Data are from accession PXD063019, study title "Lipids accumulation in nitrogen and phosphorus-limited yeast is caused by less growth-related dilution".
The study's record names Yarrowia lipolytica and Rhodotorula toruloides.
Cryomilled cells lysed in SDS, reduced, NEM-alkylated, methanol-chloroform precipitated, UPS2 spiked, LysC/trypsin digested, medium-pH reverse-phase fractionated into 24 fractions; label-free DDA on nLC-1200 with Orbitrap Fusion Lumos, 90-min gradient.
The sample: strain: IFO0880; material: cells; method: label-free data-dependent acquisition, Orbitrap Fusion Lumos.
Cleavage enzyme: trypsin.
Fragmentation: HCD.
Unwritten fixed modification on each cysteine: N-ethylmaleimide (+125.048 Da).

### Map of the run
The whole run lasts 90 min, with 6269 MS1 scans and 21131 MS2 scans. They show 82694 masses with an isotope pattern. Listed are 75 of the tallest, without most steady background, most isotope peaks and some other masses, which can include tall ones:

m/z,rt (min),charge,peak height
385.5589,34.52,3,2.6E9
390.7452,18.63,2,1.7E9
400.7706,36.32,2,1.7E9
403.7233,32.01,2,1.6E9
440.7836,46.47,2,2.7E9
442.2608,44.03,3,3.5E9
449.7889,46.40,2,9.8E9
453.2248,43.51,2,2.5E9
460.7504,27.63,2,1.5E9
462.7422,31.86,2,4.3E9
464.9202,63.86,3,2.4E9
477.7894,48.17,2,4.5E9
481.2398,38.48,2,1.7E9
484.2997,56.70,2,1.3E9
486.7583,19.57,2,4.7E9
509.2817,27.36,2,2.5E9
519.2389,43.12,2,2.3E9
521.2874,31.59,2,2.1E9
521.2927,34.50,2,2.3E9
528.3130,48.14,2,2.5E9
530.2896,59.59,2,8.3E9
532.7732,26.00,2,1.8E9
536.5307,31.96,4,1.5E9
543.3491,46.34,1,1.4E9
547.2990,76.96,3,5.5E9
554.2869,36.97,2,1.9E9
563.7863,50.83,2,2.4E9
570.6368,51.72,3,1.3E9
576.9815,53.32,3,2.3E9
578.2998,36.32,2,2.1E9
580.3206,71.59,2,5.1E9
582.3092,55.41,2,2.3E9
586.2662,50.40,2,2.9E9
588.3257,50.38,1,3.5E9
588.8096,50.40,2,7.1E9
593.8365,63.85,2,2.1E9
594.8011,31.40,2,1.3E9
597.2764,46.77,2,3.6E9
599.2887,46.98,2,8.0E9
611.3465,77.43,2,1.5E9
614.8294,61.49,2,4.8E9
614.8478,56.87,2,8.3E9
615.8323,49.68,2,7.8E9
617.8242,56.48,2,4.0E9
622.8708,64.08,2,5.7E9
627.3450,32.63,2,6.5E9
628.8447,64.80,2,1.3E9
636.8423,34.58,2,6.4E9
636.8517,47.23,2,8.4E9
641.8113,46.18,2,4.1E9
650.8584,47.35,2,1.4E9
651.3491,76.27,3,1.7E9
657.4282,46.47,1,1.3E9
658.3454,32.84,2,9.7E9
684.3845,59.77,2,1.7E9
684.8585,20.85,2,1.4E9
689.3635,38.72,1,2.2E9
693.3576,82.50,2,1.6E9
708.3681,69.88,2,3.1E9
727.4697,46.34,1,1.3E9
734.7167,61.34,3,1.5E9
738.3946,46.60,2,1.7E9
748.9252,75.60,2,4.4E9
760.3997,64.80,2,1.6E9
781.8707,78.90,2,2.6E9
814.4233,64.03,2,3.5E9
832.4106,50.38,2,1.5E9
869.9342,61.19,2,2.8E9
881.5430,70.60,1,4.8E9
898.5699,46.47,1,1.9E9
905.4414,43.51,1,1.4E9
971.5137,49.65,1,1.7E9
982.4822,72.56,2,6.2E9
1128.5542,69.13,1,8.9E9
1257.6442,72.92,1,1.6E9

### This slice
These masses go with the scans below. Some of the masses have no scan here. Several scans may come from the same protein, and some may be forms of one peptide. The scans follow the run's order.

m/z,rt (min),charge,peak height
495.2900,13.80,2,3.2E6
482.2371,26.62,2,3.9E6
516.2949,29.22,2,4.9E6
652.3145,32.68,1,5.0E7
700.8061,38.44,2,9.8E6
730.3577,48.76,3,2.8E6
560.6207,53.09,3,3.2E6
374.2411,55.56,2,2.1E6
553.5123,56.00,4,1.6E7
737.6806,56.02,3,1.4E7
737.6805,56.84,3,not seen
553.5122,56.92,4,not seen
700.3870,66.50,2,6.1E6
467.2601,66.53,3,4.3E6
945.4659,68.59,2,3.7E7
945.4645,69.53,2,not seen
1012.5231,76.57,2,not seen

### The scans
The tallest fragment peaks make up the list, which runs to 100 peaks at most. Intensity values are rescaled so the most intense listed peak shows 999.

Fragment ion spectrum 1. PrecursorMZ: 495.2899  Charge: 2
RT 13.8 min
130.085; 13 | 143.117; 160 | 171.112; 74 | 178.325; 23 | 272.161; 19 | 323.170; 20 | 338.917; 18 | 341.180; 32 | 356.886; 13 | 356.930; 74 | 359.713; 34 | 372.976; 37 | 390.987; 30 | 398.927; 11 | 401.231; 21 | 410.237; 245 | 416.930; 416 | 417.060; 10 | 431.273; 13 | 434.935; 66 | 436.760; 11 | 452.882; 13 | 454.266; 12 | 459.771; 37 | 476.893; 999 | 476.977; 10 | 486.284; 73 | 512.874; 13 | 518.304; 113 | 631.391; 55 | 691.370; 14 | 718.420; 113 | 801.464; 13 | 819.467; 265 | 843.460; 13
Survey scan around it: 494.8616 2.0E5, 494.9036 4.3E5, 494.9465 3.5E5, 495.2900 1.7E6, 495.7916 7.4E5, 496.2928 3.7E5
Matched peaks: 130.085: y1-NH3, 143.117: a2, 171.112: b2, 272.161: b3, 341.180: b4-H2O, 359.713: y6++, 401.231: y7-H2O++, 410.237: y7++, 431.273: y3, 454.266: b5-H2O, 459.771: y8++, 486.284: precursor-H2O++, 518.304: y4, 631.391: y5, 718.420: y6, 801.464: y7-H2O, 819.467: y7, 843.460: b8
Leading candidate: AVTSISQRK - 0.99
From: FGENESH: predicted gene_6.423 protein (FGENESH: predicted gene_6.423, A0A0K3CGG8)

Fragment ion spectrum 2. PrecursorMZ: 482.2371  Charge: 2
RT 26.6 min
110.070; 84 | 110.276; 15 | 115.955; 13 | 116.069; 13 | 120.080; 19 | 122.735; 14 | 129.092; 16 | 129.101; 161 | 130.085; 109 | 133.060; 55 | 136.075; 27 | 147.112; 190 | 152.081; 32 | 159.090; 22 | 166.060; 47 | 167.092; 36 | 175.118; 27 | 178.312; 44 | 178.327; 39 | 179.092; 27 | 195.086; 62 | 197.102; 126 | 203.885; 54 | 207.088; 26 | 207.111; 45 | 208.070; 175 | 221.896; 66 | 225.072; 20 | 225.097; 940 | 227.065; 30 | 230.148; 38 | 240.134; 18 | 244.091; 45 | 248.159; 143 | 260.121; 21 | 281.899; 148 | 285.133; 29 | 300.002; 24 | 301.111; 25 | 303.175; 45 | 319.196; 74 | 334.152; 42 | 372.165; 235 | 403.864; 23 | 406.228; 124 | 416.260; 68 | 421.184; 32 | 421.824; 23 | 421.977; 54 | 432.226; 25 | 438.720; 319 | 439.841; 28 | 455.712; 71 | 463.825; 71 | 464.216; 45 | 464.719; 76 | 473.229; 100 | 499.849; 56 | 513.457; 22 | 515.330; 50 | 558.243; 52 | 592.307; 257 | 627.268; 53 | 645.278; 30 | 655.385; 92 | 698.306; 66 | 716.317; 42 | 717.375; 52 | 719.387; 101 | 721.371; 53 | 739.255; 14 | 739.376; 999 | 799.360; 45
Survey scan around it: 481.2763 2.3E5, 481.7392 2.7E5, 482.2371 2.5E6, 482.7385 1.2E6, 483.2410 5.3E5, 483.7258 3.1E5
Matched peaks: 110.070: Imm-H, 120.080: Imm-F, 129.101: y1-H2O, 130.085: y1-NH3, 147.112: y1, 159.090: Imm-W, 197.102: a2, 207.088: b2-H2O, 225.097: b2, 230.148: y2-H2O, 248.159: y2, 260.121: internal SAT, 285.133: internal HF, 319.196: y3, 334.152: internal FW, 372.165: b3, 406.228: y4, 421.184: internal FWS, 438.720: y7++, 473.229: precursor-H2O++, 558.243: b4, 592.307: y5, 627.268: b5-H2O, 645.278: b5, 698.306: b6-H2O, 716.317: b6, 721.371: y6-H2O, 739.376: y6
Leading candidate: SHFWSATK - 0.99
From: non-specific serine/threonine protein kinase (AAT19DRAFT_9009, A0A2T0AIV1)

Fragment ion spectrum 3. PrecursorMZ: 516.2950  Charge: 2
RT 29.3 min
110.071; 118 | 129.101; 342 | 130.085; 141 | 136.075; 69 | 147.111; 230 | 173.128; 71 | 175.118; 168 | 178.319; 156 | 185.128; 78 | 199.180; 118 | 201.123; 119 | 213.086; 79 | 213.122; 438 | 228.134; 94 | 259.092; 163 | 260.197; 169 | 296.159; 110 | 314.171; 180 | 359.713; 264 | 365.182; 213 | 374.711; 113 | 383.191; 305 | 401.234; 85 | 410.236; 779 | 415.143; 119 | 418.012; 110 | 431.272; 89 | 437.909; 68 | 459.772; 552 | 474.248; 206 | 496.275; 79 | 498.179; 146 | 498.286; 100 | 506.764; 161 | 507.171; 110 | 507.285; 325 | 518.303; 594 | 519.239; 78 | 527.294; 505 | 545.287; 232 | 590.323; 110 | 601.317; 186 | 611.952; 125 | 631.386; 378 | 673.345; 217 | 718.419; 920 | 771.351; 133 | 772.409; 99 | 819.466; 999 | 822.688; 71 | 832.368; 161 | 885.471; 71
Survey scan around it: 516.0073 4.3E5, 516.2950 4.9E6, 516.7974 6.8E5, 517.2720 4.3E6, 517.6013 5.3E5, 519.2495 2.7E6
Relative to scan 1, the neutral mass is about 42.01 Da heavier. Shared peaks include that scan's y3, y4, y5, y6, y6++, y7, y7++ and y8++. Moved by the same mass: that scan's b2 to 213.122, b3 to 314.171, b8 to 885.471.
Matched peaks: 129.101: y1-H2O, 130.085: y1-NH3, 147.111: y1, 173.128: internal VT-CO, 185.128: a2, 201.123: internal VT, 213.122: b2, 296.159: b3-H2O, 314.171: b3, 359.713: y6++, 383.191: b4-H2O, 401.234: y7-H2O++, 410.236: y7++, 431.272: y3, 459.772: y8++, 496.275: b5-H2O, 507.285: precursor-H2O++, 518.303: y4, 601.317: b6, 631.386: y5, 718.419: y6, 819.466: y7, 885.471: b8
Leading candidate: (ac)-AVTSISQRK - 0.99
From: FGENESH: predicted gene_6.423 protein (FGENESH: predicted gene_6.423, A0A0K3CGG8)

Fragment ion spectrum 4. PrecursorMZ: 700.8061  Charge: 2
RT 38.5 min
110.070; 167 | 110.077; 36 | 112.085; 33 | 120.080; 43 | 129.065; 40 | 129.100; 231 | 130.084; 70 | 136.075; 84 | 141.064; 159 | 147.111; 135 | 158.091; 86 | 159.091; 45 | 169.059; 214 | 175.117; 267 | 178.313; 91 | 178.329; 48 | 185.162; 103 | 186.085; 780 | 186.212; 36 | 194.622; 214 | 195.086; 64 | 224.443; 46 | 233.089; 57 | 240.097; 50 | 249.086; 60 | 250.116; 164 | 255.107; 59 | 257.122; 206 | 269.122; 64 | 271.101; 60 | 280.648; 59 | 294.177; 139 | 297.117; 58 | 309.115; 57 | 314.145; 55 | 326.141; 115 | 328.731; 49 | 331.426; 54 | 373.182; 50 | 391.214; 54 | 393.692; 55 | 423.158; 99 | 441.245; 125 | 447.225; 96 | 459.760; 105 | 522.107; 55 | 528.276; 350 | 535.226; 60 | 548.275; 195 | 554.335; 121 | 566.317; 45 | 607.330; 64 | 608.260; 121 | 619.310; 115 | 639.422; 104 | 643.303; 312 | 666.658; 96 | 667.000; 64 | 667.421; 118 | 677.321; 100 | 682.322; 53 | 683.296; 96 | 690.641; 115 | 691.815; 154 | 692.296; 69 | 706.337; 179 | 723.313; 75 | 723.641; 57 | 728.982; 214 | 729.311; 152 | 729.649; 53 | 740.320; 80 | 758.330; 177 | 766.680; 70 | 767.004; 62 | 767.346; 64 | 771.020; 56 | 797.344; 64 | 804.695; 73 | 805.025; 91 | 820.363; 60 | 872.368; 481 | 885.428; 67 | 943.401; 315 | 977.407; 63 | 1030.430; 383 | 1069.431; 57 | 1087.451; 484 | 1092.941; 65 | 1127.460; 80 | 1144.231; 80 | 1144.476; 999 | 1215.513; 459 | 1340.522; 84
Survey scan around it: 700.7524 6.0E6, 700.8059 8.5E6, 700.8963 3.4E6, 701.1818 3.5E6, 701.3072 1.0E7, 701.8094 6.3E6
Matched peaks: 120.080: Imm-F, 129.065: internal AG, 129.100: y1-H2O, 130.084: y1-NH3, 147.111: y1, 158.091: a2, 169.059: b2-NH3, 186.085: b2, 240.097: b3-NH3, 257.122: b3, 294.177: y2, 297.117: b4-NH3, 314.145: b4, 441.245: y3, 528.276: y4, 535.226: y10-H2O++, 608.260: y12++, 643.303: y5, 740.320: y6-H2O, 758.330: y6, 872.368: y7, 943.401: y8, 1030.430: y9, 1087.451: y10, 1127.460: y11-NH3, 1144.476: y11, 1215.513: y12
Leading candidate: ANAGGSANDDSFFK - 0.99
From: Putative Zuotin (FGENESH: predicted gene_12.236, A0A0K3CP08)

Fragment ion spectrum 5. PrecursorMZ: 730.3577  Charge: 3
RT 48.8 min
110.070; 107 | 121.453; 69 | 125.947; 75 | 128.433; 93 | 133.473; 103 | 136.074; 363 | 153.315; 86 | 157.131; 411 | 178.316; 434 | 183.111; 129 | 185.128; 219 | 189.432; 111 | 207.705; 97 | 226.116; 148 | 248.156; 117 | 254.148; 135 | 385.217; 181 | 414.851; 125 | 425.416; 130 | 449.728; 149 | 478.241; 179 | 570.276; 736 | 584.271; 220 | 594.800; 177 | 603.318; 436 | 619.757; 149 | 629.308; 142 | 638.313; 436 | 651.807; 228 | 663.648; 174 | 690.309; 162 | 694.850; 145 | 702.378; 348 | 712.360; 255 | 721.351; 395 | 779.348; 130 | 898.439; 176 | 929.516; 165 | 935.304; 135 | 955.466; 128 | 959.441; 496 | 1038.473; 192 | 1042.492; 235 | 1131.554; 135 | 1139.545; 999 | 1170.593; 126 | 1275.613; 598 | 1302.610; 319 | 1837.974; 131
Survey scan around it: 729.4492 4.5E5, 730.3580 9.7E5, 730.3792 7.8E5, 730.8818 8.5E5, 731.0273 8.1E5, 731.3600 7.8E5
Matched peaks: 110.070: Imm-H, 136.074: Imm-Y, 183.111: b2-H2O, 226.116: internal GPA, 254.148: b3-H2O, 449.728: y8++, 478.241: y9++, 570.276: y11++, 651.807: y12++, 663.648: y20+++, 898.439: y8, 955.466: y9, 959.441: y19++, 1038.473: y21++, 1042.492: y10, 1139.545: y11, 1302.610: y12
Leading candidate: ISAPSSSASVYPSGPAFEAHAR - 0.90
From: Putative Zuotin (FGENESH: predicted gene_12.236, A0A0K3CP08)

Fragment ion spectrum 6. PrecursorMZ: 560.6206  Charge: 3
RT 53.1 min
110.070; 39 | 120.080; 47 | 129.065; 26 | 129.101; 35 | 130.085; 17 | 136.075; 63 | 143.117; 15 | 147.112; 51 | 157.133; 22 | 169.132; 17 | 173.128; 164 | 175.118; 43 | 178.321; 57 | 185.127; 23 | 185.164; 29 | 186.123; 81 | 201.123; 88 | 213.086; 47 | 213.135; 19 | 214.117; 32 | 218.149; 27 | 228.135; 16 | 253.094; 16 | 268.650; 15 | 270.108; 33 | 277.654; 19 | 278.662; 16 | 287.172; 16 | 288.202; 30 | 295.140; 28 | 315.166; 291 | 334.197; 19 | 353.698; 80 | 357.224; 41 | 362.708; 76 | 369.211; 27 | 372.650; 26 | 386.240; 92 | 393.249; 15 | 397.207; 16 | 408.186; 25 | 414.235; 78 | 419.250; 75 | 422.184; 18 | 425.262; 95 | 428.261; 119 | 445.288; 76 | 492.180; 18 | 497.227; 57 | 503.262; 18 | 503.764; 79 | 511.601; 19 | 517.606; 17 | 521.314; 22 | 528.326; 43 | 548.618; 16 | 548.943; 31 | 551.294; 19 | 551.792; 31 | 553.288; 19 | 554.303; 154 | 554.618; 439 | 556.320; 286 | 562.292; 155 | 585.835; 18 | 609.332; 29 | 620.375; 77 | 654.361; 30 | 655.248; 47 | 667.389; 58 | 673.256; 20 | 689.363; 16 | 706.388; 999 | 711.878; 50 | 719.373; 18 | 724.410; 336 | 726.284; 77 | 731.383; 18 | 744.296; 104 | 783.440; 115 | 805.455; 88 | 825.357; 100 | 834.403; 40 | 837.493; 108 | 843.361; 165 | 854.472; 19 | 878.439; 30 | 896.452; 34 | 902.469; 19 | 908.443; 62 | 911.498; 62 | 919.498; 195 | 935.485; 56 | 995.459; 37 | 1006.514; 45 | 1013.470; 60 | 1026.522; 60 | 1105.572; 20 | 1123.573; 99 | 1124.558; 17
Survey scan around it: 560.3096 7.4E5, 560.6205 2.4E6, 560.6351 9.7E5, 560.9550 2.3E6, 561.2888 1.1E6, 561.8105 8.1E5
Matched peaks: 110.070: Imm-H, 136.075: Imm-Y, 175.118: y1, 213.135: y3++, 277.654: y4++, 288.202: y2, 334.197: y5++, 362.708: y6++, 372.650: b6++, 419.250: y7++, 422.184: b7++, 425.262: y3, 492.180: b4-H2O, 517.606: y13+++, 554.303: y4, 554.618: precursor-H2O+++, 585.835: y10++, 654.361: y11++, 655.248: b5-H2O, 667.389: y5, 673.256: b5, 711.878: y12++, 724.410: y6, 726.284: b6-H2O, 744.296: b6, 825.357: b7-H2O, 837.493: y7, 843.361: b7, 995.459: b9-H2O, 1013.470: b9
Leading candidate: EQDHYAVLGLQ(deam)HLR - 0.99
From: Putative Zuotin (FGENESH: predicted gene_12.236, A0A0K3CP08)

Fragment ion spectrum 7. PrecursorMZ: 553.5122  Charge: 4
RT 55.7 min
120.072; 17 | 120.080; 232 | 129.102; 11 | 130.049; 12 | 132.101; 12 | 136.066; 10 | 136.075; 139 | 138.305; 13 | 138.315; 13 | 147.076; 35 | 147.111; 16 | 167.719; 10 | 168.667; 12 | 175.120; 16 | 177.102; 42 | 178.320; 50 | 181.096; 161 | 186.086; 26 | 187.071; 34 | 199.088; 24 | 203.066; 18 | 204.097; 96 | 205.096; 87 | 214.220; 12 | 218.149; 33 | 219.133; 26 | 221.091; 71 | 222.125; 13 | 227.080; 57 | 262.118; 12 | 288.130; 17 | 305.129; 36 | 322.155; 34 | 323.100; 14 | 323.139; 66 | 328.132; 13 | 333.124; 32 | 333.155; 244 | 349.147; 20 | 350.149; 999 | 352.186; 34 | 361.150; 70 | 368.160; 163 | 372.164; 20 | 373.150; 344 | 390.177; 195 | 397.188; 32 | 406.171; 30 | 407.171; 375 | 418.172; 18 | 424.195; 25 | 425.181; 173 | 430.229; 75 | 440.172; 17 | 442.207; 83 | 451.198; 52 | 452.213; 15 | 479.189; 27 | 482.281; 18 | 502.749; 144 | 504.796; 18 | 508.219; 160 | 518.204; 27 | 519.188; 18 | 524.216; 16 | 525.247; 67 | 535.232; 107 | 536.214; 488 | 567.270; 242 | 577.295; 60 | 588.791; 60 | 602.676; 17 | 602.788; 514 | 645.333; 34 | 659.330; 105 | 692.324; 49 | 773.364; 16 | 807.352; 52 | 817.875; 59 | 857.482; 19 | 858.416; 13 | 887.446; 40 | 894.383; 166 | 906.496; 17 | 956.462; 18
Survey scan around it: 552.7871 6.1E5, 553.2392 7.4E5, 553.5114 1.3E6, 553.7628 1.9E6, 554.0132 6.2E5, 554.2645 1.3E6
Matched peaks: 120.080: Imm-F, 129.102: y1-H2O, 147.111: y1, 218.149: y2, 352.186: b5++, 430.229: y4, 502.749: b8++, 567.270: b9++, 577.295: y5, 602.788: b10++, 659.330: b11++, 692.324: y6, 773.364: b6-NH3, 807.352: y7, 817.875: b14++, 894.383: y8
Leading candidate: RRQFDSVDEAISDDFPDAK - 0.99
From: Putative Zuotin (FGENESH: predicted gene_12.236, A0A0K3CP08)

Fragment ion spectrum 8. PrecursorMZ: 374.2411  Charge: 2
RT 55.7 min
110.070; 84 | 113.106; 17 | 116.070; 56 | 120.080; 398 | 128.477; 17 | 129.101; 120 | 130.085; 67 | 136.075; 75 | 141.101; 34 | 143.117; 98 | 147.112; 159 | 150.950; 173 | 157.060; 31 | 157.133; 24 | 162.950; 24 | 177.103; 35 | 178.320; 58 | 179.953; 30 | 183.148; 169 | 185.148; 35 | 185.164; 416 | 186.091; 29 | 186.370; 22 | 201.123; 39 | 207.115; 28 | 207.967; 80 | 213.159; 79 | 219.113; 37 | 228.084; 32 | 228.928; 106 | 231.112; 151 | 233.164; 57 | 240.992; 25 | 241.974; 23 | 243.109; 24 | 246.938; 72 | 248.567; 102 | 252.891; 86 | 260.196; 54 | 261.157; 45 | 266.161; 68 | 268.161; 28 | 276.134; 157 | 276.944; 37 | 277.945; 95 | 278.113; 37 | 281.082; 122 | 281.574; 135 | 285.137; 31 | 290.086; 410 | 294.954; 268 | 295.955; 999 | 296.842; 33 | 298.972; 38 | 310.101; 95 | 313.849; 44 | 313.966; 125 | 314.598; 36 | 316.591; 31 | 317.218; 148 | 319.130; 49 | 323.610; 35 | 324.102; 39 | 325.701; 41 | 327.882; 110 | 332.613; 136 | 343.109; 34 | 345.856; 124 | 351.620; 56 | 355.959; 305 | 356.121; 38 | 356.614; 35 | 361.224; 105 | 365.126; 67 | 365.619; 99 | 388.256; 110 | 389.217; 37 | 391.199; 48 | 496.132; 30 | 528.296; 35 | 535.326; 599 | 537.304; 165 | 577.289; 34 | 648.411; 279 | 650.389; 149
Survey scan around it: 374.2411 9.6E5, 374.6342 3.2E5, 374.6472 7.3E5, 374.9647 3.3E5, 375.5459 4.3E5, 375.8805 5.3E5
Matched peaks: 120.080: Imm-F, 129.101: y1-H2O, 130.085: y1-NH3, 147.112: y1, 185.164: a2, 213.159: b2, 260.196: y2, 268.161: y5++, 276.134: internal FAG, 317.218: y3, 388.256: y4, 389.217: internal LFAG, 535.326: y5, 648.411: y6
Leading candidate: VLFAGLK - 0.85
From: RHTO0S25e00320g1_1 (RHTO0S_25e00320g, A0A061BMR1)

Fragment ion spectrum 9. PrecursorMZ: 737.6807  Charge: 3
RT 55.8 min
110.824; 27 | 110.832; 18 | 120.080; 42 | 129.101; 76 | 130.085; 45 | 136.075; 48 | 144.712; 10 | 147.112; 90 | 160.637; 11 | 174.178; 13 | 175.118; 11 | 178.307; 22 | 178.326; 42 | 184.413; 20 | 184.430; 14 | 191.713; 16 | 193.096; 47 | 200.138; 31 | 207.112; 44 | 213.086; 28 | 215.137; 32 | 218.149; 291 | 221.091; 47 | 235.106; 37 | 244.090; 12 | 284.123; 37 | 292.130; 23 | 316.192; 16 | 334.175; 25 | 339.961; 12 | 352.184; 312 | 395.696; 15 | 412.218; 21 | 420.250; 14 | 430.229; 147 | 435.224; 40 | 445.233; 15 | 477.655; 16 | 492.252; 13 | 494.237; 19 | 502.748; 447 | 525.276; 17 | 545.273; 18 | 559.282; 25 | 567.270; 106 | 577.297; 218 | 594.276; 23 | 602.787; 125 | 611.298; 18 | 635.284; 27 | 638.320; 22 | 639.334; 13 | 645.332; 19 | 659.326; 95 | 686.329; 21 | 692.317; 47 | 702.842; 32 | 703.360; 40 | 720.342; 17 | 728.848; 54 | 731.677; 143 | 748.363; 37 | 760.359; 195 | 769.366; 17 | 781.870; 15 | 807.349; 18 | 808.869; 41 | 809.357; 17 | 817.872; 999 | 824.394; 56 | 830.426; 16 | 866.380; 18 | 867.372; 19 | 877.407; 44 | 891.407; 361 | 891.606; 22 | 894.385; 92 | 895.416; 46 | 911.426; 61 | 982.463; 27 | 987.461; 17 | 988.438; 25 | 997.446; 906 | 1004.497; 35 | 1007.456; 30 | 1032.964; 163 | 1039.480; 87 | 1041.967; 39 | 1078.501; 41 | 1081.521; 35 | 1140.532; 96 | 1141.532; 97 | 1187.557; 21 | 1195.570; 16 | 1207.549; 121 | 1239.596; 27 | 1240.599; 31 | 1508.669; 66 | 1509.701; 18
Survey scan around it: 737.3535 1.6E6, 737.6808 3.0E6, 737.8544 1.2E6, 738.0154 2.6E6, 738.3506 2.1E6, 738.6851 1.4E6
The same neutral mass as scan 7, at another charge and at about the same time. Recurring here: scan 7's b14++, y1, y2, y4, y5, y6, y7 and y8.
Matched peaks: 120.080: Imm-F, 129.101: y1-H2O, 130.085: y1-NH3, 147.112: y1, 200.138: y2-H2O, 213.086: internal PD, 218.149: y2, 284.123: internal PDA, 352.184: b5++, 395.696: b6++, 412.218: y4-H2O, 430.229: y4, 445.233: b7++, 494.237: b8-NH3++, 502.748: b8++, 559.282: y5-H2O, 567.270: b9++, 577.297: y5, 594.276: b10-NH3++, 602.787: b10++, 659.326: b11++, 686.329: b5-NH3, 692.317: y6, 702.842: b12++, 703.360: b5, 731.677: precursor-H2O+++, 760.359: b13++, 807.349: y7, 808.869: b14-H2O++, 809.357: b14-NH3++, 817.872: b14++, 891.407: b15++, 894.385: y8, 987.461: b8-NH3, 988.438: b17-H2O++, 997.446: b17++, 1004.497: b8, 1007.456: y9, 1032.964: b18++, 1078.501: y10, 1207.549: y11, 1508.669: y14
Leading candidate: RRQFDSVDEAISDDFPDAK - 0.99
From: Putative Zuotin (FGENESH: predicted gene_12.236, A0A0K3CP08)
Probable second peptide in the scan: GYITGSAWAEYQK (2+, m/z 737.35): 221.091: b2, 334.175: b3, 435.224: b4, 824.394: y6, 982.463: y8, 1039.480: y9, 1140.532: y10

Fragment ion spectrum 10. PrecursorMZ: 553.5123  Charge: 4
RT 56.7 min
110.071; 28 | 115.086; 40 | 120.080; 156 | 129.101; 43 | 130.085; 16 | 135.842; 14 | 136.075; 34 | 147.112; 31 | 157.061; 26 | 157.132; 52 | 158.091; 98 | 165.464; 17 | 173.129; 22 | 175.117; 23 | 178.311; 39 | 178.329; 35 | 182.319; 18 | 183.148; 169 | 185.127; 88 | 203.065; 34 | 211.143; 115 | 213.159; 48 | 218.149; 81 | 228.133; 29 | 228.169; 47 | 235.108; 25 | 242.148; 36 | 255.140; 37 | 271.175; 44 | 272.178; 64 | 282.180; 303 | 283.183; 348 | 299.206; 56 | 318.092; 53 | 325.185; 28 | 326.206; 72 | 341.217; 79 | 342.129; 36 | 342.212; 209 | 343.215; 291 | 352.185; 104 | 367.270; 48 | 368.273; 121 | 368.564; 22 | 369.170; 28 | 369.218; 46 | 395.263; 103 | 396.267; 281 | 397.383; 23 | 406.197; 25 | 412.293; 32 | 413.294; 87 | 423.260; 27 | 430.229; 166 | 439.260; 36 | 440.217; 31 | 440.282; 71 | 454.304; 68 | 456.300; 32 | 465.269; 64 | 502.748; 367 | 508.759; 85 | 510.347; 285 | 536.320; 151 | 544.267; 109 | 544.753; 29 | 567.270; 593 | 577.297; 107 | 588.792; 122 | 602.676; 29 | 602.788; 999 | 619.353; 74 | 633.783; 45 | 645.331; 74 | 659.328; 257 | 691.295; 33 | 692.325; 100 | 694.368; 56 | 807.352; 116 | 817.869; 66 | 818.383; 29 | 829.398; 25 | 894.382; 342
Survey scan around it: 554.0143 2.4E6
The same neutral mass as scan 9, at another charge. Shared peaks include that scan's b14++, y1, y2, y4, y5, y6, y7 and y8.
Matched peaks: 120.080: Imm-F, 129.101: y1-H2O, 130.085: y1-NH3, 147.112: y1, 157.132: internal AI-CO, 185.127: internal AI, 203.065: internal DS, 218.149: y2, 318.092: internal SDD, 352.185: b5++, 423.260: b3-H2O, 430.229: y4, 502.748: b8++, 567.270: b9++, 577.297: y5, 602.788: b10++, 659.328: b11++, 692.325: y6, 807.352: y7, 817.869: b14++, 894.382: y8
Leading candidate: RRQFDSVDEAISDDFPDAK - 0.99
From: Putative Zuotin (FGENESH: predicted gene_12.236, A0A0K3CP08)

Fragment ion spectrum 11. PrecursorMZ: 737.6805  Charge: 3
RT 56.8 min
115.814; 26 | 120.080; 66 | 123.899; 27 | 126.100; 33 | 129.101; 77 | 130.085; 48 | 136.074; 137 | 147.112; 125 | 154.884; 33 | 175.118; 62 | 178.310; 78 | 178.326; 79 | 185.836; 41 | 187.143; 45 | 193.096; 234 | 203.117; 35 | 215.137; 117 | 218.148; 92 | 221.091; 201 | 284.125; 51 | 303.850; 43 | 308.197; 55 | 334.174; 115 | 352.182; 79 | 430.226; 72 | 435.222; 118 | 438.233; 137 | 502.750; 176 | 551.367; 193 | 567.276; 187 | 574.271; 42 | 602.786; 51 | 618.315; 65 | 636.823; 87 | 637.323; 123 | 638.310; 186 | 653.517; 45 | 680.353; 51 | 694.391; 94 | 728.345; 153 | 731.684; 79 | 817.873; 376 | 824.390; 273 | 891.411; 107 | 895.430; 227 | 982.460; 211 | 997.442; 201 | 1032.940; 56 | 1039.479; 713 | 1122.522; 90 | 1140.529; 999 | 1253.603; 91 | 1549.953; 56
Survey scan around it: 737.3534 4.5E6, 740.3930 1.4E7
The same neutral mass as scan 7, at another charge. The peaks in common include scan 7's b5++, b8++, b9++, b10++, b14++, y1, y2 and y4.
Matched peaks: 120.080: Imm-F, 129.101: y1-H2O, 130.085: y1-NH3, 147.112: y1, 218.148: y2, 284.125: internal PDA, 352.182: b5++, 430.226: y4, 502.750: b8++, 567.276: b9++, 602.786: b10++, 731.684: precursor-H2O+++, 817.873: b14++, 891.411: b15++, 997.442: b17++
Leading candidate: RRQFDSVDEAISDDFPDAK - 0.90
From: Putative Zuotin (FGENESH: predicted gene_12.236, A0A0K3CP08)

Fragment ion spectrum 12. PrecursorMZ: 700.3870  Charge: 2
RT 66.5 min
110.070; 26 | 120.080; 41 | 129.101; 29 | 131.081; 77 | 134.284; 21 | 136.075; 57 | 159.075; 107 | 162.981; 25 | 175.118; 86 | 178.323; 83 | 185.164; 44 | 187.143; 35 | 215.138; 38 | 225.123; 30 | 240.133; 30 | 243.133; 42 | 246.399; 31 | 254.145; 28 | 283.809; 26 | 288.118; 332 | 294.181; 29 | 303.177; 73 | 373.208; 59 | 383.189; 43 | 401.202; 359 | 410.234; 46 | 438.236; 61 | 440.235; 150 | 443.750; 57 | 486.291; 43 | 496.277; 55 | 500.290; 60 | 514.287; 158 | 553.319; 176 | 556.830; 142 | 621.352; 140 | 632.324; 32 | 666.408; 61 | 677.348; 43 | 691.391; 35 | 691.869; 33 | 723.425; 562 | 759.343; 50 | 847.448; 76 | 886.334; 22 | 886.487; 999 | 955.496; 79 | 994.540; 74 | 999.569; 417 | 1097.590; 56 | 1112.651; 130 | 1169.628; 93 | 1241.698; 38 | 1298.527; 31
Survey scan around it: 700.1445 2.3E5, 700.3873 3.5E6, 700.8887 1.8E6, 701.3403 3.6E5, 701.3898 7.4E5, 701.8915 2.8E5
Matched peaks: 110.070: Imm-H, 131.081: a2, 136.075: Imm-Y, 159.075: b2, 175.118: y1, 215.138: internal EL-CO, 225.123: internal EL-H2O, 243.133: internal EL, 288.118: b3, 303.177: y2, 373.208: a4, 383.189: b4-H2O, 401.202: b4, 440.235: y3, 443.750: y7++, 486.291: a5, 496.277: b5-H2O, 500.290: y8++, 514.287: b5, 553.319: y4, 556.830: y9++, 621.352: y10++, 666.408: y5, 677.348: b6, 691.869: precursor-NH3++, 723.425: y6, 847.448: b8, 886.487: y7, 999.569: y8, 1097.590: b10, 1112.651: y9, 1241.698: y10
Leading candidate: SAELLYGLIHQR - 0.99
From: Casein kinase II subunit beta (AAT19DRAFT_9920, A0A2T0A1E3)

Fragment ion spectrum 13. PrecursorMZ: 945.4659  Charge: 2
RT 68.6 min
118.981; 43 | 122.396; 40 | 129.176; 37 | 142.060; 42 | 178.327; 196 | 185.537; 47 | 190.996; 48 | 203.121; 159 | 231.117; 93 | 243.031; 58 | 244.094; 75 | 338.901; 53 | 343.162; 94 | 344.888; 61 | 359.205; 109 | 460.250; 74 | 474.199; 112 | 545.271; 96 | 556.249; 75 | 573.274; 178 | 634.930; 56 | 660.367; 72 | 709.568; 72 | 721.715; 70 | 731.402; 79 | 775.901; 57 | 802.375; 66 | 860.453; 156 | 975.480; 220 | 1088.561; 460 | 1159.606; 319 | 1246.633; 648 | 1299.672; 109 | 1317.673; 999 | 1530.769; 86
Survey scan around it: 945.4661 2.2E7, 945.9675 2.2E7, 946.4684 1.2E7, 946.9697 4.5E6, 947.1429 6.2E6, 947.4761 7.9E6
Matched peaks: 203.121: a2, 231.117: b2, 244.094: internal EN, 343.162: internal VEN, 359.205: y3, 460.250: y4, 474.199: b4, 556.249: b5-NH3, 573.274: b5, 660.367: y6, 731.402: y7, 802.375: b8, 860.453: y8, 975.480: y9, 1088.561: y10, 1159.606: y11, 1246.633: y12, 1299.672: y13-H2O, 1317.673: y13, 1530.769: y15
Leading candidate: MVENVASALDEASLTSPR - 0.99
From: Casein kinase II subunit beta (AAT19DRAFT_9920, A0A2T0A1E3)

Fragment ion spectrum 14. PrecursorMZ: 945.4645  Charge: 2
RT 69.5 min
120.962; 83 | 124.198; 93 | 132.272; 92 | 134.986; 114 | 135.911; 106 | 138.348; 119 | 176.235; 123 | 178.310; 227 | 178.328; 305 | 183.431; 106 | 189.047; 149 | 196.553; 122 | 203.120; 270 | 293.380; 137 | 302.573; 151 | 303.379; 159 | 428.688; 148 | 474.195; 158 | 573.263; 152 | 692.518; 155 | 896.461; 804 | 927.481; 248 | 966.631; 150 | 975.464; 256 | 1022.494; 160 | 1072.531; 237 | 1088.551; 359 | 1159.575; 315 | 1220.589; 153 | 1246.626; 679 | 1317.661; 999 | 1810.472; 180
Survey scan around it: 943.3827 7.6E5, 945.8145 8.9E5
Same precursor as scan 13. The peaks in common include that scan's b4, b5, y9, y10, y12 and y13.
Matched peaks: 203.120: a2, 474.195: b4, 573.263: b5, 975.464: y9, 1088.551: y10, 1159.575: y11, 1246.626: y12, 1317.661: y13
Leading candidate: MVENVASALDEASLTSPR - 0.90
From: Casein kinase II subunit beta (AAT19DRAFT_9920, A0A2T0A1E3)

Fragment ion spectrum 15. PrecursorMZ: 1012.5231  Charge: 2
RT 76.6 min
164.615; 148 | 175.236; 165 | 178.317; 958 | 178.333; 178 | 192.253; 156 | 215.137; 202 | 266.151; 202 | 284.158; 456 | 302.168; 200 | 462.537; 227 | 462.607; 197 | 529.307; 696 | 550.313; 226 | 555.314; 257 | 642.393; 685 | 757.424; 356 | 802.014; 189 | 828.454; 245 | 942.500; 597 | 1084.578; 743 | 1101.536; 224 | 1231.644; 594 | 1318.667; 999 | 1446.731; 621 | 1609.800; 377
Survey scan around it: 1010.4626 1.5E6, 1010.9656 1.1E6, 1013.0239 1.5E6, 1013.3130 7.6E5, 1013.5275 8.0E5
Matched peaks: 215.137: b2, 284.158: b3-H2O, 302.168: b3, 529.307: y5, 642.393: y6, 757.424: y7, 828.454: y8, 942.500: y9, 1084.578: y11, 1231.644: y12, 1318.667: y13, 1446.731: y14, 1609.800: y15
Leading candidate: ITSLYQSFAANADLPASVR - 0.99
From: Proteophosphoglycan ppg4 (FGENESH: predicted gene_8.253, A0A0K3CIR5)

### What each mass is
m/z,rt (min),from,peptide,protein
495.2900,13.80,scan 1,AVTSISQRK,FGENESH: predicted gene_6.423 protein (A0A0K3CGG8)
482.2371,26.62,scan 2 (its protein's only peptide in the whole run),SHFWSATK,non-specific serine/threonine protein kinase (A0A2T0AIV1) (rests on one peptide)
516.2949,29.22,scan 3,(ac)-AVTSISQRK,FGENESH: predicted gene_6.423 protein (A0A0K3CGG8)
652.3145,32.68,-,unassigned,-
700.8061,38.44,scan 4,ANAGGSANDDSFFK,Putative Zuotin (A0A0K3CP08)
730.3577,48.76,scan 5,ISAPSSSASVYPSGPAFEAHAR,Putative Zuotin (A0A0K3CP08)
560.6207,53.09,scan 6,EQDHYAVLGLQ(deam)HLR,Putative Zuotin (A0A0K3CP08)
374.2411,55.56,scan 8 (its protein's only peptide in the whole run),VLFAGLK,RHTO0S25e00320g1_1 (A0A061BMR1) (rests on one peptide)
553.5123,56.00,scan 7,RRQFDSVDEAISDDFPDAK,Putative Zuotin (A0A0K3CP08)
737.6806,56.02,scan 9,RRQFDSVDEAISDDFPDAK,Putative Zuotin (A0A0K3CP08)
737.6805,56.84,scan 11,RRQFDSVDEAISDDFPDAK,Putative Zuotin (A0A0K3CP08)
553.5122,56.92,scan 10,RRQFDSVDEAISDDFPDAK,Putative Zuotin (A0A0K3CP08)
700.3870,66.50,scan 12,SAELLYGLIHQR,Casein kinase II subunit beta (A0A2T0A1E3)
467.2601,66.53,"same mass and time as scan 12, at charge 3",SAELLYGLIHQR,Casein kinase II subunit beta (A0A2T0A1E3)
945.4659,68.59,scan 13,MVENVASALDEASLTSPR,Casein kinase II subunit beta (A0A2T0A1E3)
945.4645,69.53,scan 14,MVENVASALDEASLTSPR,Casein kinase II subunit beta (A0A2T0A1E3)
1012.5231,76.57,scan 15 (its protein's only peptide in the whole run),ITSLYQSFAANADLPASVR,Proteophosphoglycan ppg4 (A0A0K3CIR5) (rests on one peptide)

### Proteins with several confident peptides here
- Scans 4, 5, 6, 7, 9, 10 and 11: 4 peptides of Putative Zuotin (FGENESH: predicted gene_12.236, A0A0K3CP08). These scans cover residues 28-49, 104-117, 142-155 and 170-188 of its 458 residues.
- Scans 12, 13 and 14: 2 peptides of Casein kinase II subunit beta (AAT19DRAFT_9920, A0A2T0A1E3). These scans cover residues 138-149 and 366-383 of its 489 residues.